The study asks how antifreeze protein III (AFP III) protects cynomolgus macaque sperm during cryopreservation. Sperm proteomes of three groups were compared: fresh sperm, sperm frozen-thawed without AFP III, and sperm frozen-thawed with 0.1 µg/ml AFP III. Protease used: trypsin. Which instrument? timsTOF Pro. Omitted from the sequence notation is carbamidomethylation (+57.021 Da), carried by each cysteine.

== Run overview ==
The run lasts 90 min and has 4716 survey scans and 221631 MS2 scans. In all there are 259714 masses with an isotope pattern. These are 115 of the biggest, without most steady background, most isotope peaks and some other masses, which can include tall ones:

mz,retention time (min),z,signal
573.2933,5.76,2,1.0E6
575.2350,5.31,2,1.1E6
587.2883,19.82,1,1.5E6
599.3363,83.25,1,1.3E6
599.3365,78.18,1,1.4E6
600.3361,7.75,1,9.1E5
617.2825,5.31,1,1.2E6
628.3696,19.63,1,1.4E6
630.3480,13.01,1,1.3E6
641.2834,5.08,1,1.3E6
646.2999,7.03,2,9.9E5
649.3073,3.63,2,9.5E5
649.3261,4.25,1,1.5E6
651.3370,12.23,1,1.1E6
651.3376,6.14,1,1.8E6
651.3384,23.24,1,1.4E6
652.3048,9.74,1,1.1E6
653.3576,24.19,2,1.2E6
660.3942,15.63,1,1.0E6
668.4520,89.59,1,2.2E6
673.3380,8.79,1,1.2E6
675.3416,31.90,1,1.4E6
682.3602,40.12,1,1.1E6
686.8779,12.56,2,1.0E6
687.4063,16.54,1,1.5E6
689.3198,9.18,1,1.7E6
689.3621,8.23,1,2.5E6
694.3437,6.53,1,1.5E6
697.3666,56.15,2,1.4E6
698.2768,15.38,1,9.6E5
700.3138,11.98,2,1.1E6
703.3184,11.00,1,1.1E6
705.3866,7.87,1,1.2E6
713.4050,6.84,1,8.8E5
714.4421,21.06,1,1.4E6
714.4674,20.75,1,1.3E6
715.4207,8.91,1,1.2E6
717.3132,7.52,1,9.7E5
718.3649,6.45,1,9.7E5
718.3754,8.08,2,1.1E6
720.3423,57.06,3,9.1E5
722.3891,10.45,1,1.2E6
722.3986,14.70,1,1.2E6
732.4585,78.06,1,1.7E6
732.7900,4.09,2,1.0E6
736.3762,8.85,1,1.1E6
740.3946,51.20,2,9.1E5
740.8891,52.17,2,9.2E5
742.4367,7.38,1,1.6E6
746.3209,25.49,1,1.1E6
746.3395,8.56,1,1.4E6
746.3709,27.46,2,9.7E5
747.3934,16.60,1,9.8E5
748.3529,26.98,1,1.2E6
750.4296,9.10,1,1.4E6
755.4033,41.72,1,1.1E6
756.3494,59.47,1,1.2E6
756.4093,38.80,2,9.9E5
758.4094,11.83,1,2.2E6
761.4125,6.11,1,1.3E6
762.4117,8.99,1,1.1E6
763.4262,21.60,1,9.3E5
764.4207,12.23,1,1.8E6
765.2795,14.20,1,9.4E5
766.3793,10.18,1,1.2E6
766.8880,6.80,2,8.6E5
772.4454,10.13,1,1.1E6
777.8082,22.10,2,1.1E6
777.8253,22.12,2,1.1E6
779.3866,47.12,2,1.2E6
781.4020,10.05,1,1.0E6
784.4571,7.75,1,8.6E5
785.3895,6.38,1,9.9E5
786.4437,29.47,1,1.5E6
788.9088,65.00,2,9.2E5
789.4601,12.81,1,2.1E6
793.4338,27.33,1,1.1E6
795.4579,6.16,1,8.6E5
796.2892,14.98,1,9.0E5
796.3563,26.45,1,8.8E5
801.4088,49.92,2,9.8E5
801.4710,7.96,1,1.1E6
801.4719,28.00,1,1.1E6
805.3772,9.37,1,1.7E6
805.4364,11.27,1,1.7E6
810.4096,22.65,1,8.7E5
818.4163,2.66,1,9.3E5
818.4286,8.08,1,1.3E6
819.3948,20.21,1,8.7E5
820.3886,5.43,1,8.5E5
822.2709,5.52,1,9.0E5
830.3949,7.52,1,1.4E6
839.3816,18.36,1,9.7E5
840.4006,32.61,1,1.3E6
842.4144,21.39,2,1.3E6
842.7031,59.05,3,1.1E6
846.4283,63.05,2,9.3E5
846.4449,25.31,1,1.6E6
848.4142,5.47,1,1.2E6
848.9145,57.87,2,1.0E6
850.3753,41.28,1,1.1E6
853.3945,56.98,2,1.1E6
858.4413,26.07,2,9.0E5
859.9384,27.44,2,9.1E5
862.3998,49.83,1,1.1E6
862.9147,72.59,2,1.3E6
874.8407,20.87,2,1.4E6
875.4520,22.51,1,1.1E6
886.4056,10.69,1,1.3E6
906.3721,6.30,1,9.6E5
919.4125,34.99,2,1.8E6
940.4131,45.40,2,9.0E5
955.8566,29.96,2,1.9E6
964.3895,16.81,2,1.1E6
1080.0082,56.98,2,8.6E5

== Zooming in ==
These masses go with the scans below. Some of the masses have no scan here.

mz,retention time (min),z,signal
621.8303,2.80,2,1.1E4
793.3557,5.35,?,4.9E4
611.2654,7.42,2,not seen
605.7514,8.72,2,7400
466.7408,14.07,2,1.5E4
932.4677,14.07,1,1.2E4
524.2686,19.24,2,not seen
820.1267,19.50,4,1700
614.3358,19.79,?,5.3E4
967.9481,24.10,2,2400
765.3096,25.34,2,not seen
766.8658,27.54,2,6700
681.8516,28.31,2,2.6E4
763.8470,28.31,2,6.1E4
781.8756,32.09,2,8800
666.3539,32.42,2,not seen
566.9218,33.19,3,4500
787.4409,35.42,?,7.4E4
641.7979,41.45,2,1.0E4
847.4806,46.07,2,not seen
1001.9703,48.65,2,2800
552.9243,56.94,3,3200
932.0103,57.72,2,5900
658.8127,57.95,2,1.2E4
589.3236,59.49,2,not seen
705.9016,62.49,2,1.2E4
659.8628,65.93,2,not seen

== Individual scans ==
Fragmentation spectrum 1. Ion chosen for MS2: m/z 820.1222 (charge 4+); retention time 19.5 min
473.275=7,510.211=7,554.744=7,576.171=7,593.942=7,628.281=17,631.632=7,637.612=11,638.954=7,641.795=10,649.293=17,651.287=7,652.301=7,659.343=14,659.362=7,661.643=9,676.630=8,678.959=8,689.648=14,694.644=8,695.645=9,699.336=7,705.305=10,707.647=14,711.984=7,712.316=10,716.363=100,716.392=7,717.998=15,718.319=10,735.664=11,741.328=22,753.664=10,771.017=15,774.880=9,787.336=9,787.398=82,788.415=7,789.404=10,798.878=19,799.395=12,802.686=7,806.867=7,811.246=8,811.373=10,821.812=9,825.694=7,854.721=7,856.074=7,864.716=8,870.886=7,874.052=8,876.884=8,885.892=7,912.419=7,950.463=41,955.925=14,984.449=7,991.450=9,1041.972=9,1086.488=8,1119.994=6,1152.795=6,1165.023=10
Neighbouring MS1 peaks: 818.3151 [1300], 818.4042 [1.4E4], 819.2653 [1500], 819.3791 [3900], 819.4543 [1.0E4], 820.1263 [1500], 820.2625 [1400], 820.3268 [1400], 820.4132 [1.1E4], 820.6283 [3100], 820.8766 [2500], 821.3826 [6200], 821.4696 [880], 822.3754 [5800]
Labelled peaks: 473.275 -> y4, 659.343 -> y6 +GE, 716.363 -> y7 +G, 787.398 -> y8 +A, 950.463 -> y9 +Y, 876.884 -> b15++, 955.925 -> b17++ +SA, 991.450 -> b18++ +A, 1041.972 -> b19++ +T, 854.721 -> b24+++, 699.336 -> y7-NH3, 1119.994 -> b21-H2O++
Proposed peptide: ERDQSETGLHKPCDVSAATSSAYAGGEGIQR - highly likely

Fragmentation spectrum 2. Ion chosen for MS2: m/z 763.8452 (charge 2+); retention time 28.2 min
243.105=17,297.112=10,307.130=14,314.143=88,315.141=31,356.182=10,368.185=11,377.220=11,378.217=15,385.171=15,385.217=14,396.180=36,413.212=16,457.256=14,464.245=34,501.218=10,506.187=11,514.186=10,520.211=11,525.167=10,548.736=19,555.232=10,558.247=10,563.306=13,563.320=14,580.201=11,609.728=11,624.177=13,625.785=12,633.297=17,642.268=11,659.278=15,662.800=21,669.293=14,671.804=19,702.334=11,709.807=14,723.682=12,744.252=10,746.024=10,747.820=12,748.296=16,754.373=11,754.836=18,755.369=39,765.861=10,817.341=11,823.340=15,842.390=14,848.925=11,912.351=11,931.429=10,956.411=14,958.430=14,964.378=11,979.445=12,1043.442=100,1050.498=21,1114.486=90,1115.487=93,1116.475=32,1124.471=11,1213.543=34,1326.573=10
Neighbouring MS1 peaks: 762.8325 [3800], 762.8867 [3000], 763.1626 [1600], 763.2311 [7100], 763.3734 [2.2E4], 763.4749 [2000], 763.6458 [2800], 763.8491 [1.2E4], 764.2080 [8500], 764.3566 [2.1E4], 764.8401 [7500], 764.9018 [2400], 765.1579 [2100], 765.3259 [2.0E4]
Labelled peaks: 377.220 -> y3 +VMK, 464.245 -> y4 +S, 563.320 -> y5 +V, 956.411 -> y8 +DMM[Oxidation], 1043.442 -> y9 +S, 1114.486 -> y10 +A, 1213.543 -> y11 +V, 314.143 -> b3 +ANQ, 413.212 -> b4 +V, 817.341 -> b8, 964.378 -> b9 +M[Oxidation], 979.445 -> y9-CH4SO, 548.736 -> y10-H2O++, 662.800 -> y12-NH3++, 297.112 -> b3-NH3, 396.180 -> b4-NH3, 669.293 -> b7-NH3, 385.217 -> a4, 754.836 -> precursor-H2O++, 1115.487 -> y10 isotope
Proposed peptide: ANQVASDMM[Oxidation]VSVMK - more likely than not; alternatively ANQVASDM[Oxidation]MVSVMK - less likely
Localization is not certain.

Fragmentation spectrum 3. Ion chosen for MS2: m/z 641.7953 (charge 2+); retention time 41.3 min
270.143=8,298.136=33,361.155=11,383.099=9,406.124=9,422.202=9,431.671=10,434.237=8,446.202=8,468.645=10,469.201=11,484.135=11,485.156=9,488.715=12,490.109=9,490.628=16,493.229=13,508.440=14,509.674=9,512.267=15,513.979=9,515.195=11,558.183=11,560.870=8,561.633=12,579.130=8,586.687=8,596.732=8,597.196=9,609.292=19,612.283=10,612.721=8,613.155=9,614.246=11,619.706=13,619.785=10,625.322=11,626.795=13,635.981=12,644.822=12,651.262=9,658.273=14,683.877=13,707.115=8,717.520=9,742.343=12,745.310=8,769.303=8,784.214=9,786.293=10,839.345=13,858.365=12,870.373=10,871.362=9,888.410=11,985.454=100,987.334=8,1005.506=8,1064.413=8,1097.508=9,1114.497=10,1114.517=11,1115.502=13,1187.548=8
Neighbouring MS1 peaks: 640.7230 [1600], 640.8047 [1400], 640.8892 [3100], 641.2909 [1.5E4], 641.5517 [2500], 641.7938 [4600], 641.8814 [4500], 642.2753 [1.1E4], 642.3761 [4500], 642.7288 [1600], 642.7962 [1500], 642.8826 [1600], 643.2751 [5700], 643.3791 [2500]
Labelled peaks: 512.267 -> y4, 888.410 -> y7 +FDN, 985.454 -> y8 +P, 493.229 -> y8++, 1114.497 -> y9 +E, 298.136 -> b3 +PAE, 609.292 -> y5-NH3, 871.362 -> y7-NH3, 270.143 -> a3, 1115.502 -> y9 isotope
Proposed peptide: PAEPFDNTTYK - more likely than not

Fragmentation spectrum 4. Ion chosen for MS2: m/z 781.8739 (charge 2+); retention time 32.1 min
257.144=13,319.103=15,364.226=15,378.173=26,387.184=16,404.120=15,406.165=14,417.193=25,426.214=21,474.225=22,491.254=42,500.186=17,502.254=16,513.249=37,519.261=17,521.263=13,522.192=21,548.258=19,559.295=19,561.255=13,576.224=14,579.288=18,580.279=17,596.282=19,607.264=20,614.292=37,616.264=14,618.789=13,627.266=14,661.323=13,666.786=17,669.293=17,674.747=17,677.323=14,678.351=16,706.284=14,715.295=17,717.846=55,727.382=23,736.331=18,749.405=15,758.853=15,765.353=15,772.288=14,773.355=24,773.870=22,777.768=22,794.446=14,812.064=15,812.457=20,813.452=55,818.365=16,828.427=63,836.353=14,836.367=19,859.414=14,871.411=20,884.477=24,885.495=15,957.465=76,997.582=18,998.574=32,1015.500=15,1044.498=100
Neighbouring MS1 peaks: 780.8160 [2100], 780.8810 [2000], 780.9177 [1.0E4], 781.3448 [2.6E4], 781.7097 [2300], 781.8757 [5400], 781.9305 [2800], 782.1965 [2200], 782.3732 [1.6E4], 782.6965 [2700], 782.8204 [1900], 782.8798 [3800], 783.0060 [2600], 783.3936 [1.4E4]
Labelled peaks: 426.214 -> y3 +HNR, 513.249 -> y4 +S, 614.292 -> y5 +T, 727.382 -> y6 +L, 828.427 -> y7 +T, 957.465 -> y8 +E, 1044.498 -> y9 +S, 579.288 -> y10++ +L, 717.846 -> y12++ +NY, 406.165 -> b4, 519.261 -> b5 +L, 836.367 -> b8 +SET, 596.282 -> y5-H2O, 818.365 -> b8-H2O, 378.173 -> a4, 491.254 -> a5, 773.355 -> precursor-NH3++
Proposed peptide: GANYLSETLTSHNR - almost certain

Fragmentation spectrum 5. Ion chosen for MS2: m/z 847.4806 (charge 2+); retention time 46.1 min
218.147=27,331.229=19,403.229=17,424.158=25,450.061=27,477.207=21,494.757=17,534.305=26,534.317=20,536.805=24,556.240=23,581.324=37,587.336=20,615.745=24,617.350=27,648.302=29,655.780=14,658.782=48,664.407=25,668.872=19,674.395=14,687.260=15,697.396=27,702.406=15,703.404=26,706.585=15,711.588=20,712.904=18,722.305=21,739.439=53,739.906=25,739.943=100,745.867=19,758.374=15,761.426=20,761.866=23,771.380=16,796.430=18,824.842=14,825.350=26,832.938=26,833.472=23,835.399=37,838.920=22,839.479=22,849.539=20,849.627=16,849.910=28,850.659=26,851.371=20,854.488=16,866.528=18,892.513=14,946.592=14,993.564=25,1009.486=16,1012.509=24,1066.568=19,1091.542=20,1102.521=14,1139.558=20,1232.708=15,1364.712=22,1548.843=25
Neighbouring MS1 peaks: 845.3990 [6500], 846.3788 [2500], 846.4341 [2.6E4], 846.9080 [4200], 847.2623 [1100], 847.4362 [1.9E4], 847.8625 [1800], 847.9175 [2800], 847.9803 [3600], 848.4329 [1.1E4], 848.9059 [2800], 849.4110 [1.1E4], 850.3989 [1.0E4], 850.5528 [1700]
Labelled peaks: 218.147 -> y2 +AK, 331.229 -> y3 +L, 739.439 -> y14++, 892.513 -> b8, 993.564 -> b9 +T, 581.324 -> b11++ +PA, 536.805 -> b10-H2O++
Proposed peptide: SELPIRPVTPAAMLAK - about even; alternatively AIPVEERRGVELGLR - less likely
Different peptides fit this precursor.

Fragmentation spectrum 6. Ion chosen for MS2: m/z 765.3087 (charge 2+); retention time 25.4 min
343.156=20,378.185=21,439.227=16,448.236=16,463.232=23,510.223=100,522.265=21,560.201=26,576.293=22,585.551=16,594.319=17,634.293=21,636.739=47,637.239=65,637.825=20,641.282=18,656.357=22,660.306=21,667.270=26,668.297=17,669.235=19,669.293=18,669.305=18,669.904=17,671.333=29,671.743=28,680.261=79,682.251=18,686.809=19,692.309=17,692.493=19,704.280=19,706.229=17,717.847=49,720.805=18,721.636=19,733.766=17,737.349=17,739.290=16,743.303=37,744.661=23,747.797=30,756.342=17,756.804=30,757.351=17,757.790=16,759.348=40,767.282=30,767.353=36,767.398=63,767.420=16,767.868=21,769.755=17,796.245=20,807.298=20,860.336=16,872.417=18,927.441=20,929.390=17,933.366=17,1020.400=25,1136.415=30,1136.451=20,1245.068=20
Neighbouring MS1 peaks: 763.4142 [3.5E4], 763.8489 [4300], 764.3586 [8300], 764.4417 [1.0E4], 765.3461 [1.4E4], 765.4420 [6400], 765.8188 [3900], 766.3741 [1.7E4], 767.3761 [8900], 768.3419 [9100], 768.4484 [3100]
Labelled peaks: 933.366 -> y7, 1020.400 -> y8 +S, 636.739 -> y10++ +HD, 680.261 -> y11++ +S, 510.223 -> b5, 668.297 -> b7 +SA, 671.743 -> y11-NH3++, 756.804 -> precursor-NH3++, 637.239 -> y10++ isotope
Proposed peptide: GLSHDSAGCYCFR - more likely than not

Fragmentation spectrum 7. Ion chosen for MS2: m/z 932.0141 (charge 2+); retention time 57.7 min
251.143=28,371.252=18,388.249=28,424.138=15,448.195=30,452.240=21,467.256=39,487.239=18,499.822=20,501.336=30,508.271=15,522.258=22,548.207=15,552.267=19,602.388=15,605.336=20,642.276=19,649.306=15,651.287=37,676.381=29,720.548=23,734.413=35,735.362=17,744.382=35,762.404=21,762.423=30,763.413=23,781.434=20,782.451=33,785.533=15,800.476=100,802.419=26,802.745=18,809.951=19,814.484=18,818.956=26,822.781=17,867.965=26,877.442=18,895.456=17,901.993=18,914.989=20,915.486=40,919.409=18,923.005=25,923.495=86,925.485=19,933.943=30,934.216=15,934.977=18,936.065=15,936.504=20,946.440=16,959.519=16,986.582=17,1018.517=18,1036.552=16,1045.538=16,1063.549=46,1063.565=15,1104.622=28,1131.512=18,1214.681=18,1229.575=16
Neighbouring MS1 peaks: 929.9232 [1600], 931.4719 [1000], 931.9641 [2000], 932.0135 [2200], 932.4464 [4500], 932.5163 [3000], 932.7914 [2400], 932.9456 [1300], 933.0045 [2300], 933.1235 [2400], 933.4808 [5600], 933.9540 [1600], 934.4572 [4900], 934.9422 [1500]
Labelled peaks: 388.249 -> y4, 501.336 -> y5 +L, 602.388 -> y6 +T, 800.476 -> y8 +PT, 986.582 -> y10 +SV, 1214.681 -> y12 +LD, 676.381 -> y13++ +H, 762.423 -> b7, 877.442 -> b8 +D, 1063.549 -> b10 +SV, 802.419 -> b16++, 781.434 -> y15-NH3++, 809.951 -> y16-NH3++, 1045.538 -> b10-H2O, 923.005 -> precursor-H2O++, 923.495 -> precursor-NH3++
Proposed peptide: NLGLNHLDSVPTTLGALK - almost certain

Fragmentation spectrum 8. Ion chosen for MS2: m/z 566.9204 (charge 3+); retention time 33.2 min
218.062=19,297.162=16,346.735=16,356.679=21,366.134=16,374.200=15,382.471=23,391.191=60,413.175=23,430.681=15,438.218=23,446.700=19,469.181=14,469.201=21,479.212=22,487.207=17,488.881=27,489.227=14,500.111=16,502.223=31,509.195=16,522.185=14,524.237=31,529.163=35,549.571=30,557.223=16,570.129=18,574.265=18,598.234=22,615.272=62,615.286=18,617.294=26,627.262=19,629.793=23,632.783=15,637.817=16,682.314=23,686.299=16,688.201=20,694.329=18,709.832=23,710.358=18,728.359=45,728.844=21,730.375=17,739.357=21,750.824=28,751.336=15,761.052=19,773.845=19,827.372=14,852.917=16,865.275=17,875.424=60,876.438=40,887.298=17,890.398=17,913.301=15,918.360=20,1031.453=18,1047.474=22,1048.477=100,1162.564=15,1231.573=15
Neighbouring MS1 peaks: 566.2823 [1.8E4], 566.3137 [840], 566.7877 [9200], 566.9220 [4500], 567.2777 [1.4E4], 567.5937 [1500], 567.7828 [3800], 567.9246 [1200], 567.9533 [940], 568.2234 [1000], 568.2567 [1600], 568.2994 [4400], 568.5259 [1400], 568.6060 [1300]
Labelled peaks: 391.191 -> y3 +TDR, 615.286 -> y5 +HS, 728.359 -> y6 +L, 875.424 -> y7 +F, 438.218 -> y7++, 1047.474 -> y9 +GD, 524.237 -> y9++, 637.817 -> y11++ +NI, 710.358 -> y6-H2O, 522.185 -> b5-NH3
Proposed peptide: YSSSNIGDFLHSTDR - highly likely

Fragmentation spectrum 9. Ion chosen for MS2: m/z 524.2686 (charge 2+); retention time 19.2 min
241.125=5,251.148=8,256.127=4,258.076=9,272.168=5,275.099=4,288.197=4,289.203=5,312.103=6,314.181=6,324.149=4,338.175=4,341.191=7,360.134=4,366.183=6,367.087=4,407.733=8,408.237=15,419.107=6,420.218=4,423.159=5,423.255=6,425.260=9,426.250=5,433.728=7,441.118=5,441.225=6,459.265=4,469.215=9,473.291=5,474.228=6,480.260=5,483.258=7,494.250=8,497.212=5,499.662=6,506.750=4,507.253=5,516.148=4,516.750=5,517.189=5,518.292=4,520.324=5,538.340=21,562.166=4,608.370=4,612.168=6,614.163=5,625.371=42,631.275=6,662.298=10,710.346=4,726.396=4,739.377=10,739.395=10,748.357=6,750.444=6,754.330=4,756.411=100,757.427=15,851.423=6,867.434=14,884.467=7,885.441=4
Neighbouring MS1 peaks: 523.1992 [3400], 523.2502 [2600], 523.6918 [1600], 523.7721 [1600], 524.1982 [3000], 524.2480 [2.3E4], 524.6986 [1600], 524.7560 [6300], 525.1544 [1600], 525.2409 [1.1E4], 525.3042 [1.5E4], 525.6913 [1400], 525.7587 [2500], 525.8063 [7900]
Labelled peaks: 288.197 -> y2 +LR, 425.260 -> y3 +H, 538.340 -> y4 +I, 625.371 -> y5 +S, 756.411 -> y6 +M, 884.467 -> y7 +Q, 739.377 -> y6-NH3, 867.434 -> y7-NH3, 433.728 -> y7-H2O++, 275.099 -> b2-NH3, 251.148 -> internal IH, 469.215 -> internal MSIH
Proposed peptide: YQMSIHLR - almost certain

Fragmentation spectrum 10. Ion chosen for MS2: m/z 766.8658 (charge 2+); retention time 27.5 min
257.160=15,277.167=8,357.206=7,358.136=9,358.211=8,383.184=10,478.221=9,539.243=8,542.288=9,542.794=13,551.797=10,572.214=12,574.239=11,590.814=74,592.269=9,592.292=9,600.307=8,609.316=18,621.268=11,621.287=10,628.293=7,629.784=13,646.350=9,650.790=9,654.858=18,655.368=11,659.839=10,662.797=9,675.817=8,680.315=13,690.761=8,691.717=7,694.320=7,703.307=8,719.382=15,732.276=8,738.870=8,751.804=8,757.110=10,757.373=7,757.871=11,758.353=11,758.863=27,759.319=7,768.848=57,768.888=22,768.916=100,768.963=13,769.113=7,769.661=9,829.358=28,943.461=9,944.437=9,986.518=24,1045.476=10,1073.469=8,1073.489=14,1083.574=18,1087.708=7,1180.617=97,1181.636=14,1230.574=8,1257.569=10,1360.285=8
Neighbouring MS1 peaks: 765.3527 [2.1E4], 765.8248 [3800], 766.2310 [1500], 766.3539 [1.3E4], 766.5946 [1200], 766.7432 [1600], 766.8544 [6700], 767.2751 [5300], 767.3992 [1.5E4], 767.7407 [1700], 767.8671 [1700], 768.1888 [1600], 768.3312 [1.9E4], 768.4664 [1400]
Labelled peaks: 551.797 -> y9++, 609.316 -> y10++ +D, 829.358 -> b7, 1073.489 -> b9 +LM, 629.784 -> b11++ +NA, 257.160 -> y2-H2O, 542.794 -> y9-H2O++, 600.307 -> y10-H2O++, 621.268 -> b11-NH3++, 757.871 -> precursor-H2O++, 758.353 -> precursor-NH3++
Proposed peptide: AEDDRIELMNAQK - more likely than not

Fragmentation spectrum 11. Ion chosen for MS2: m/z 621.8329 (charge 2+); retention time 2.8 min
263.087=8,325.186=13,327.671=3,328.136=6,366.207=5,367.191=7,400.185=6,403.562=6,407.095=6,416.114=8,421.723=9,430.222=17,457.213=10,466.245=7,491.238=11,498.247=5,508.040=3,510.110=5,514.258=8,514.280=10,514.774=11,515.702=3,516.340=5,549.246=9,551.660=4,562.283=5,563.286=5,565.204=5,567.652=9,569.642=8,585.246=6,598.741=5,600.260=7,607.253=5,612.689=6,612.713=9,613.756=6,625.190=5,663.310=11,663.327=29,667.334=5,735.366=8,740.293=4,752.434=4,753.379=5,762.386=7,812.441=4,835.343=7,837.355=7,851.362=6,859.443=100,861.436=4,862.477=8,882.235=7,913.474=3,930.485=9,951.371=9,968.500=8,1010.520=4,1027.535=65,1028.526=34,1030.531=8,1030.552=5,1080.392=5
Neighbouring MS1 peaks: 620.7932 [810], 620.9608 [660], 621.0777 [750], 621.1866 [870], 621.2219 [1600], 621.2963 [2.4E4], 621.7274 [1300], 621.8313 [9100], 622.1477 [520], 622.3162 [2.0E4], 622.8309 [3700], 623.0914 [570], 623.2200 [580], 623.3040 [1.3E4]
Labelled peaks: 491.238 -> y4, 562.283 -> y5 +A, 663.327 -> y6 +T, 762.386 -> y7 +V, 859.443 -> y8 +P, 430.222 -> y8++, 930.485 -> y9 +A, 1027.535 -> y10 +P, 514.280 -> y10++, 752.434 -> b8, 968.500 -> b10 +ES, 421.723 -> y8-NH3++, 913.474 -> y9-NH3, 1010.520 -> y10-NH3, 366.207 -> b4-H2O, 367.191 -> b4-NH3
Proposed peptide: SKPAPVTAESQK - almost certain

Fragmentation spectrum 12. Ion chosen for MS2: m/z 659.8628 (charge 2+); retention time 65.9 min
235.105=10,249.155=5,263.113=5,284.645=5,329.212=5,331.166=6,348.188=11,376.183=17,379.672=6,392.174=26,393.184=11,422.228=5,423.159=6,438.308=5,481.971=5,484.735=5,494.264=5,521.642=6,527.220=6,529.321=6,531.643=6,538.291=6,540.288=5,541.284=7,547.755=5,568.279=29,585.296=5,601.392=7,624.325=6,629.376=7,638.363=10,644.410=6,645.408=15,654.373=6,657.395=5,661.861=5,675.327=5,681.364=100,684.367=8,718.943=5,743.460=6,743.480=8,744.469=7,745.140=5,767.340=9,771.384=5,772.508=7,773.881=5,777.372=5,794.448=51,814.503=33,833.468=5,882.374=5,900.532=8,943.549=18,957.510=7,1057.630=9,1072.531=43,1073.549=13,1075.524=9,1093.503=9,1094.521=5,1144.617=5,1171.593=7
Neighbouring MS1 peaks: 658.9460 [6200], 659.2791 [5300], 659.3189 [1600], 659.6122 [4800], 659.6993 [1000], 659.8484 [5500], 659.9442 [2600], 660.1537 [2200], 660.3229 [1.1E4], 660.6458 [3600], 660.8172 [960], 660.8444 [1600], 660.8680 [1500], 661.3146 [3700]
Labelled peaks: 644.410 -> y5, 743.480 -> y6 +V, 814.503 -> y7 +A, 943.549 -> y8 +E, 376.183 -> b3 +DFL, 675.327 -> b6 +EAV, 235.105 -> a2, 348.188 -> a3
Proposed peptide: DFLEAVNK[Carbamyl]VIK - less likely; alternatively DFLEAVNKVIK[Carbamyl] - less likely
Localization is not certain.

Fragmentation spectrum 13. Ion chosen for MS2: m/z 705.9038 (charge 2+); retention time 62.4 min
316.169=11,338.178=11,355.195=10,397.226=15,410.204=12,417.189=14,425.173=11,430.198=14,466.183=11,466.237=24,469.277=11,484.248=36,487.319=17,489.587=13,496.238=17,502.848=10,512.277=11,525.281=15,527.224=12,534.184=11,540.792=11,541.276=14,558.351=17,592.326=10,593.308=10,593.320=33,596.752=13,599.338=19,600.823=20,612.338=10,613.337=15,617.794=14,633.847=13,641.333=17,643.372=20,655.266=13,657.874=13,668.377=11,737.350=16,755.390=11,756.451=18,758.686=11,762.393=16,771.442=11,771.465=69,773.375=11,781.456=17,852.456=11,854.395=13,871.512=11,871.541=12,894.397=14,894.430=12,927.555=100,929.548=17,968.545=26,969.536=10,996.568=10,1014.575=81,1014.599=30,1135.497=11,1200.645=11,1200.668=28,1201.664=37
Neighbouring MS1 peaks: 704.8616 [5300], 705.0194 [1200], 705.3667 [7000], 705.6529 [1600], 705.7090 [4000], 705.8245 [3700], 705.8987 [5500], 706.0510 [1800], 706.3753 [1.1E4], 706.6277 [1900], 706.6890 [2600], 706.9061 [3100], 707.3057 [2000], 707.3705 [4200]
Labelled peaks: 487.319 -> y5, 558.351 -> y6 +A, 771.465 -> y8 +NV, 927.555 -> y10 +GV, 1014.599 -> y11 +S, 1200.668 -> y12 +W, 397.226 -> b3 +PLW, 484.248 -> b4 +S, 541.276 -> b5 +G, 996.568 -> y11-H2O, 592.326 -> y12-NH3++, 466.237 -> b4-H2O, 737.350 -> b7-NH3, 1201.664 -> y12 isotope
Proposed peptide: PLWSGVNVAGVALK - almost certain

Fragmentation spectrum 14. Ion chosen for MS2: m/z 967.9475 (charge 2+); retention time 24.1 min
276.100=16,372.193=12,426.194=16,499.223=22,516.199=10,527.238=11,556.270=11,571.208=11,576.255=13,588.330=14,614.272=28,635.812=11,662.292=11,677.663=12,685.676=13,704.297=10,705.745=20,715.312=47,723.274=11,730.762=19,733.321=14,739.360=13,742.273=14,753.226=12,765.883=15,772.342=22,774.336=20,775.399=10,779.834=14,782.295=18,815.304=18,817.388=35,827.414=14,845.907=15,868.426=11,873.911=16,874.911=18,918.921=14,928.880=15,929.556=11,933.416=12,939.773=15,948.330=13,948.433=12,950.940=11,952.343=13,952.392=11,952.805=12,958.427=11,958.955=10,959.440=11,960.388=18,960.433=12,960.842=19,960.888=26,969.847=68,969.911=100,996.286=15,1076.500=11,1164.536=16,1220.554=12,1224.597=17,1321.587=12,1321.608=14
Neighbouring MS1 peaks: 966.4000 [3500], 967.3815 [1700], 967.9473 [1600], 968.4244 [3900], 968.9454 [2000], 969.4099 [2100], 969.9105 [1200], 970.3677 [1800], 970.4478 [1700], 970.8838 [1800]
Labelled peaks: 1220.554 -> y10, 1321.608 -> y11 +T, 873.911 -> y16++, 614.272 -> b7, 715.312 -> b8 +T, 772.342 -> b9 +G, 958.955 -> precursor-H2O++, 959.440 -> precursor-NH3++
Proposed peptide: TSGGPVDTGPEYQQELEK - about even

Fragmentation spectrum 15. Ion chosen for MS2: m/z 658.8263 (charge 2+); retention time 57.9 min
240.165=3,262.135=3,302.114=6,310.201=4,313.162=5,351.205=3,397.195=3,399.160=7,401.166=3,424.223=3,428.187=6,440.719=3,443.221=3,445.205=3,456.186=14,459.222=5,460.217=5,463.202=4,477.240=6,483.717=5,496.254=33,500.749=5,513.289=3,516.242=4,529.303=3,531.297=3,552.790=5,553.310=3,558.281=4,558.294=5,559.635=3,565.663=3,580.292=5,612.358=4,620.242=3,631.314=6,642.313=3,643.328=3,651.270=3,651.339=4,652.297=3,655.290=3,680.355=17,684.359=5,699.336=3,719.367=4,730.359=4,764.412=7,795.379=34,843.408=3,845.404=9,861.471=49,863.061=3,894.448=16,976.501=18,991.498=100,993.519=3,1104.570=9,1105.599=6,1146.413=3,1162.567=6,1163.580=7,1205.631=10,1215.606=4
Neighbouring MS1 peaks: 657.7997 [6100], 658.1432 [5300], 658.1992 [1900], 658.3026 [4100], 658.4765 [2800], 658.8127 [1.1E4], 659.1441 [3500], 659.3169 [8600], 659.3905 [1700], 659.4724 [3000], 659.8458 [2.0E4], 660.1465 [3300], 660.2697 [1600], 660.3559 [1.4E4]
Labelled peaks: 351.205 -> y3 +GFK, 580.292 -> y6 +SAA, 651.339 -> y7 +A, 764.412 -> y8 +L, 861.471 -> y9 +P, 976.501 -> y10 +D, 1162.567 -> y11 +W, 456.186 -> b4, 313.162 -> a3, 428.187 -> a4, 1163.580 -> y11 isotope
Proposed peptide: GPWDPLASAAGFK - highly likely

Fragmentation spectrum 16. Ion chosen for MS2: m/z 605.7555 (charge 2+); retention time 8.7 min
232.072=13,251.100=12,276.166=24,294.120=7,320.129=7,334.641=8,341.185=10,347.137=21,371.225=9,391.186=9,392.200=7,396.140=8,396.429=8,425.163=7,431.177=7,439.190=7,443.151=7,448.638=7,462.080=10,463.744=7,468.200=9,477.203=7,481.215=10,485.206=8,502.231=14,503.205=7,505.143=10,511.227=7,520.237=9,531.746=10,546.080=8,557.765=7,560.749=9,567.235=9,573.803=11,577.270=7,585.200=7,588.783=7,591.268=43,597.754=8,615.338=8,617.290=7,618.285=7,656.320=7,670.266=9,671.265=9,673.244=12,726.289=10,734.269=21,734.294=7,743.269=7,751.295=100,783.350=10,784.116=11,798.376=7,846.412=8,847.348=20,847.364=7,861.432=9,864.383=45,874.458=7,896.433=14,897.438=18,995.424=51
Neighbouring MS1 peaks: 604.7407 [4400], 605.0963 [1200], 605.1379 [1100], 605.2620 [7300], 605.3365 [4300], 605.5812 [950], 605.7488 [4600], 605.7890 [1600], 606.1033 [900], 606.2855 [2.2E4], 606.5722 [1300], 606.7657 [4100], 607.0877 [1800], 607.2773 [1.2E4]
Labelled peaks: 276.166 -> y2 +TR, 520.237 -> y4 +ED, 591.268 -> y5 +A, 751.295 -> y6 +C, 864.383 -> y7 +I, 995.424 -> y8 +M, 347.137 -> b3 +SQM, 503.205 -> y4-NH3, 734.269 -> y6-NH3, 847.364 -> y7-NH3, 232.072 -> internal CA
Proposed peptide: SQMICAEDTR - almost certain

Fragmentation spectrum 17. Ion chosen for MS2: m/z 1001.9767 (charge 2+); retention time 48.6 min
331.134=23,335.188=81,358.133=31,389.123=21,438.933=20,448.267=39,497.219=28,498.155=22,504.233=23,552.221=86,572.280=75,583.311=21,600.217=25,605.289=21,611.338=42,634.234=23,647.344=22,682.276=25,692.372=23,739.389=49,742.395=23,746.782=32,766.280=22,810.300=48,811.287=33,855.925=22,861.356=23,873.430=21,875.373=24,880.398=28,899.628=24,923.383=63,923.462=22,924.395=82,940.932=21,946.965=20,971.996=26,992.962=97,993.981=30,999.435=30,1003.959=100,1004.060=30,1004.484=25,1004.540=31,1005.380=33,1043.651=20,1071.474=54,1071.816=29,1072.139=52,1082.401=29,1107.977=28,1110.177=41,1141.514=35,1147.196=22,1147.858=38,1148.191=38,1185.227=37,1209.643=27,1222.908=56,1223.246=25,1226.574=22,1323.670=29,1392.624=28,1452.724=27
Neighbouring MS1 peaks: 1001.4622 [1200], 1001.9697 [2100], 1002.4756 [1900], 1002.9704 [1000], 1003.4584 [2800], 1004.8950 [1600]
Labelled peaks: 335.188 -> y3 +TSK, 448.267 -> y4 +I, 611.338 -> y5 +Y, 739.389 -> y6 +Q, 552.221 -> b5, 810.300 -> b7 +EE, 923.383 -> b8 +I, 1392.624 -> b12, 992.962 -> precursor-H2O++
Proposed peptide: GTTYEEEINNIQYITSK - highly likely

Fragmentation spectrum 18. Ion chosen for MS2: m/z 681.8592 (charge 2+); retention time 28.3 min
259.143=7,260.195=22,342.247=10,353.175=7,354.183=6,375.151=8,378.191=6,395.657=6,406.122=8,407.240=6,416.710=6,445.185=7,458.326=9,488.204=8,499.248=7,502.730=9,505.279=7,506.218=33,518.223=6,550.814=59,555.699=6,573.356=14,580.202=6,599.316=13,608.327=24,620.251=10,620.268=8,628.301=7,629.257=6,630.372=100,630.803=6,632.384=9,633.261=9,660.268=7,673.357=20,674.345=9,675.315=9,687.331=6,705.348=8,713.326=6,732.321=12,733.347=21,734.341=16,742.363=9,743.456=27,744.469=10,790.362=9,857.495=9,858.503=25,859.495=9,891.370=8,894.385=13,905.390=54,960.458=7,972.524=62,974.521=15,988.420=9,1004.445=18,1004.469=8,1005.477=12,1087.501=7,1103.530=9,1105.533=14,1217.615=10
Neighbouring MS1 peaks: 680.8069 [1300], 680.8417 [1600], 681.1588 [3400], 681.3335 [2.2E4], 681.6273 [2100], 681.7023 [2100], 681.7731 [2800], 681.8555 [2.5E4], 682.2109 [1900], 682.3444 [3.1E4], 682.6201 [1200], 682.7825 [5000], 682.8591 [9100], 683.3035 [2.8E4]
Labelled peaks: 260.195 -> y2 +IK, 458.326 -> y4 +VV, 573.356 -> y5 +D, 630.372 -> y6 +G, 743.456 -> y7 +I, 857.495 -> y8 +N, 972.524 -> y9 +D, 550.814 -> y10++ +K, 608.327 -> y11++ +D, 506.218 -> b4, 620.268 -> b5 +N, 733.347 -> b6 +I, 790.362 -> b7 +G, 905.390 -> b8 +D, 1004.469 -> b9 +V, 502.730 -> b9++, 1103.530 -> b10 +V, 599.316 -> y11-H2O++, 488.204 -> b4-H2O, 705.348 -> a6, 673.357 -> precursor-NH3++
Proposed peptide: FDKDNIGDVVIK - almost certain

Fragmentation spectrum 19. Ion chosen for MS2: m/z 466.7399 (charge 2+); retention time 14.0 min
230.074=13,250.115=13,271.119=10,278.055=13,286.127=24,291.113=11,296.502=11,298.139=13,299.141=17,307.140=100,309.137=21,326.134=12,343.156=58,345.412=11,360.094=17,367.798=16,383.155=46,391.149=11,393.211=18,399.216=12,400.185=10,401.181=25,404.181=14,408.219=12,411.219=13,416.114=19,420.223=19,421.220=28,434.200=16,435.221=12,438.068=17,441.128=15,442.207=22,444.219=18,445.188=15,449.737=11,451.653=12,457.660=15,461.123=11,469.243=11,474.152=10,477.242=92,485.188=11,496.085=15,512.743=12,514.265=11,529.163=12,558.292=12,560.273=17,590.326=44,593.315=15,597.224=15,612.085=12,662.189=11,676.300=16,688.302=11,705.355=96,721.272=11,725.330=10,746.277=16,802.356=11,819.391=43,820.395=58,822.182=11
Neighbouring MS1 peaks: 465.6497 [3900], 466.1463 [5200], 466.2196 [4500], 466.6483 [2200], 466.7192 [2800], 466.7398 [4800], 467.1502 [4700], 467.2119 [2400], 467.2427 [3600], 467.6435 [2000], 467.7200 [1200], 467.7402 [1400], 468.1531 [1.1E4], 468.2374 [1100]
Labelled peaks: 307.140 -> y2 +CK, 420.223 -> y3 +I, 477.242 -> y4 +G, 590.326 -> y5 +I, 705.355 -> y6 +D, 819.391 -> y7 +N, 343.156 -> b3 +LND, 802.356 -> y7-NH3, 326.134 -> b3-NH3, 399.216 -> internal DIGI, 444.219 -> internal IGIC
Proposed peptide: LNDIGICK - almost certain

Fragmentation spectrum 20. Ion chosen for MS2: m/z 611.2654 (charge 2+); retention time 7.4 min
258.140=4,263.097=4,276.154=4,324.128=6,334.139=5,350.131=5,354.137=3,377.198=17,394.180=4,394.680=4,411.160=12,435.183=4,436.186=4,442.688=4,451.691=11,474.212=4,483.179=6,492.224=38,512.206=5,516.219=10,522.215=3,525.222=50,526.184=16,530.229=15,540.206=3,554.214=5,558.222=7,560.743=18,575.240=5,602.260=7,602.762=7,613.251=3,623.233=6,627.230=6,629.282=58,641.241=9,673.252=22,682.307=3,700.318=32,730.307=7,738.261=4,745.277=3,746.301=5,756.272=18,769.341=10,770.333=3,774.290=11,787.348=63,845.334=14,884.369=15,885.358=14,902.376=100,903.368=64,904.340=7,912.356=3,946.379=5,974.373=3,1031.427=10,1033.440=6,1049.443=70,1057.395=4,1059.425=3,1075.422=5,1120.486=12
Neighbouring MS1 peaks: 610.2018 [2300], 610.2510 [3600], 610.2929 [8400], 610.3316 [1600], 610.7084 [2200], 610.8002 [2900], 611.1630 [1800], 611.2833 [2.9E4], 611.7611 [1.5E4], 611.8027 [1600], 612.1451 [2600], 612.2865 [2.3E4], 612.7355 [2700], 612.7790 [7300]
Labelled peaks: 276.154 -> y2 +EK, 377.198 -> y3 +T, 492.224 -> y4 +D, 629.282 -> y5 +H, 700.318 -> y6 +A, 787.348 -> y7 +S, 394.180 -> y7++, 902.376 -> y8 +D, 451.691 -> y8++, 1049.443 -> y9 +F, 525.222 -> y9++, 1120.486 -> y10 +A, 560.743 -> y10++, 435.183 -> b4, 522.215 -> b5 +S, 730.307 -> b7 +AH, 845.334 -> b8 +D, 946.379 -> b9 +T, 1075.422 -> b10 +E, 258.140 -> y2-H2O, 474.212 -> y4-H2O, 682.307 -> y6-H2O, 769.341 -> y7-H2O, 884.369 -> y8-H2O, 442.688 -> y8-H2O++, 1031.427 -> y9-H2O, 516.219 -> y9-H2O++, 575.240 -> b6-H2O, 602.260 -> precursor-H2O++, 263.097 -> internal FD, 324.128 -> internal AHD, 334.139 -> internal AFD, 350.131 -> internal FDS, 354.137 -> internal HDT, 411.160 -> internal DSAH, 483.179 -> internal HDTE, 602.762 -> precursor-H2O++ isotope
Proposed peptide: TAFDSAHDTEK - almost certain

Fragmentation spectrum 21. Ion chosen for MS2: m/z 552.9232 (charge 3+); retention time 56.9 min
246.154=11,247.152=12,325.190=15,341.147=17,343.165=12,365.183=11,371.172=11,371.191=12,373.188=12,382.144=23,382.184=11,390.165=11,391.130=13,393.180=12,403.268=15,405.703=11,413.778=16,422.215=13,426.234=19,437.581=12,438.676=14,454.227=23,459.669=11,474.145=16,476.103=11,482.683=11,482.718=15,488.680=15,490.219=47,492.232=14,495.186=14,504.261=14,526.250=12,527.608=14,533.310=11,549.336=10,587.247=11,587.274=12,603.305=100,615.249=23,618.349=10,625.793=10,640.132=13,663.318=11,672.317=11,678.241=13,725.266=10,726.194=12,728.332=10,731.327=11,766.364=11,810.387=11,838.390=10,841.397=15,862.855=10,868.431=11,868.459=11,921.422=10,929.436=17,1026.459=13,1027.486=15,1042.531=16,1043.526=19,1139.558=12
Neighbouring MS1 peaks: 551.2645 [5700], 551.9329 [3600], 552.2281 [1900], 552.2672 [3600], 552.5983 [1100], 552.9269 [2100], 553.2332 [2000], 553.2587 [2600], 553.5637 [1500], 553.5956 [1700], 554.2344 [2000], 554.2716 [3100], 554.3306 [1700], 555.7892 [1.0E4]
Labelled peaks: 246.154 -> y2 +AR, 603.305 -> y5 +EEV, 426.234 -> b4, 810.387 -> b8, 405.703 -> b8++, 921.422 -> b9-H2O
Proposed peptide: EKAPSPEAEDEEVAR - less likely

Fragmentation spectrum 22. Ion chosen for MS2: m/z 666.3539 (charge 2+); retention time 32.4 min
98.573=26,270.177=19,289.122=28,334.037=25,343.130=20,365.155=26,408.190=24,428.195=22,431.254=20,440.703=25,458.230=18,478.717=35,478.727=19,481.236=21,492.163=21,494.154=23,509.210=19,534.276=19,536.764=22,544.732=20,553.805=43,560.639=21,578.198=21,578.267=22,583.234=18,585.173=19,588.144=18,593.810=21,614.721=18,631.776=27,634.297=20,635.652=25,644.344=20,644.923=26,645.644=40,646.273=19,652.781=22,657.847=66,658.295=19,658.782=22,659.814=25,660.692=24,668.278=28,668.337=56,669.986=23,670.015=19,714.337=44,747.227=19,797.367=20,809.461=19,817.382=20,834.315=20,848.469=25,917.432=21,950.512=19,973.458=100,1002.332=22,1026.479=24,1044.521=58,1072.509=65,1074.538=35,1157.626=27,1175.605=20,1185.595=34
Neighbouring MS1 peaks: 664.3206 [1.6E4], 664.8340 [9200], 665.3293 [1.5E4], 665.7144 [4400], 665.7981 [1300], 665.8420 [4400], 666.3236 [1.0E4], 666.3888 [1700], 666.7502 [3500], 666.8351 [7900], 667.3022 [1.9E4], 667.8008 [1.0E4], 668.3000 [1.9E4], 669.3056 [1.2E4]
Labelled peaks: 848.469 -> y8, 1175.605 -> y11 +PET, 714.337 -> b6, 408.190 -> b7++ +T, 973.458 -> b9 +TG, 1072.509 -> b10 +V, 536.764 -> b10++, 1185.595 -> b11 +I, 797.367 -> b7-H2O, 478.717 -> b9-NH3++, 1044.521 -> a10, 657.847 -> precursor-NH3++
Proposed peptide: RPETTETTGVIK - almost certain

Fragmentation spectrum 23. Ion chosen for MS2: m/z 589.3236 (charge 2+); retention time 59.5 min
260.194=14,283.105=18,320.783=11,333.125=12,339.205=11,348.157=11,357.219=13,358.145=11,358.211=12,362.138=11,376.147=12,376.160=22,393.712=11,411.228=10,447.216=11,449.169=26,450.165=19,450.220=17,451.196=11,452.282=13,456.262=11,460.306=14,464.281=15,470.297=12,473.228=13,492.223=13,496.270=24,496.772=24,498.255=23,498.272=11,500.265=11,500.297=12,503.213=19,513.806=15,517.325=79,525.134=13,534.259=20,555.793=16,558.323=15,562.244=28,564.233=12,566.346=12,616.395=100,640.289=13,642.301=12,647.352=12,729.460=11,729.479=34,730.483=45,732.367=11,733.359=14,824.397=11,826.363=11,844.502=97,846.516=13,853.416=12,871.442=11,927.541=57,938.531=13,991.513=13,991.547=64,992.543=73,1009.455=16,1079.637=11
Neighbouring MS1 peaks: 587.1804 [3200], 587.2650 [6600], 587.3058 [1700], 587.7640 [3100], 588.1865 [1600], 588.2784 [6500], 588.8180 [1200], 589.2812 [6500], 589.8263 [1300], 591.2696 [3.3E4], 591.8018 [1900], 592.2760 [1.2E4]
Labelled peaks: 260.194 -> y2 +LK, 460.306 -> y4 +SI, 517.325 -> y5 +G, 616.395 -> y6 +V, 729.479 -> y7 +L, 844.502 -> y8 +D, 991.547 -> y9 +M[Oxidation], 496.270 -> y9++, 449.169 -> b4, 562.244 -> b5 +L, 500.297 -> y5-NH3, 927.541 -> y9-CH4SO, 376.147 -> internal M[Oxidation]DL, 496.772 -> y9++ isotope, 992.543 -> y9 isotope
Proposed peptide: SVM[Oxidation]DLVGSILK - almost certain

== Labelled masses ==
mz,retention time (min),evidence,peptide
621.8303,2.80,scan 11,SKPAPVTAESQK
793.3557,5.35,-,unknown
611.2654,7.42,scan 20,TAFDSAHDTEK
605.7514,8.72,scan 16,SQMICAEDTR
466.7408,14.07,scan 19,LNDIGICK
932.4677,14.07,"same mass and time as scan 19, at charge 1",LNDIGICK
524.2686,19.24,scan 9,YQMSIHLR
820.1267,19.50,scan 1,ERDQSETGLHKPCDVSAATSSAYAGGEGIQR
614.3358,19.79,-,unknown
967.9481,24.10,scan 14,TSGGPVDTGPEYQQELEK (uncertain)
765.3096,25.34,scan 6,GLSHDSAGCYCFR (uncertain)
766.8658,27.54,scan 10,AEDDRIELMNAQK (uncertain)
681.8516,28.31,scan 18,FDKDNIGDVVIK
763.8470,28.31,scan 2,ANQVASDMM[Oxidation]VSVMK (site uncertain)
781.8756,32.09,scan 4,GANYLSETLTSHNR
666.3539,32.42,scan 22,RPETTETTGVIK
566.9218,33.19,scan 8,YSSSNIGDFLHSTDR
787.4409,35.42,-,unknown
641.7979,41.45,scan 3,PAEPFDNTTYK (uncertain)
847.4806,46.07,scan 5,SELPIRPVTPAAMLAK (uncertain)
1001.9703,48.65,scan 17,GTTYEEEINNIQYITSK
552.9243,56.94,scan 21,EKAPSPEAEDEEVAR (only a guess)
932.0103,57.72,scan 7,NLGLNHLDSVPTTLGALK
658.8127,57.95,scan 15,GPWDPLASAAGFK
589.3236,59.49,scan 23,SVM[Oxidation]DLVGSILK
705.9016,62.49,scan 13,PLWSGVNVAGVALK
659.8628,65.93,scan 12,DFLEAVNK[Carbamyl]VIK (only a guess)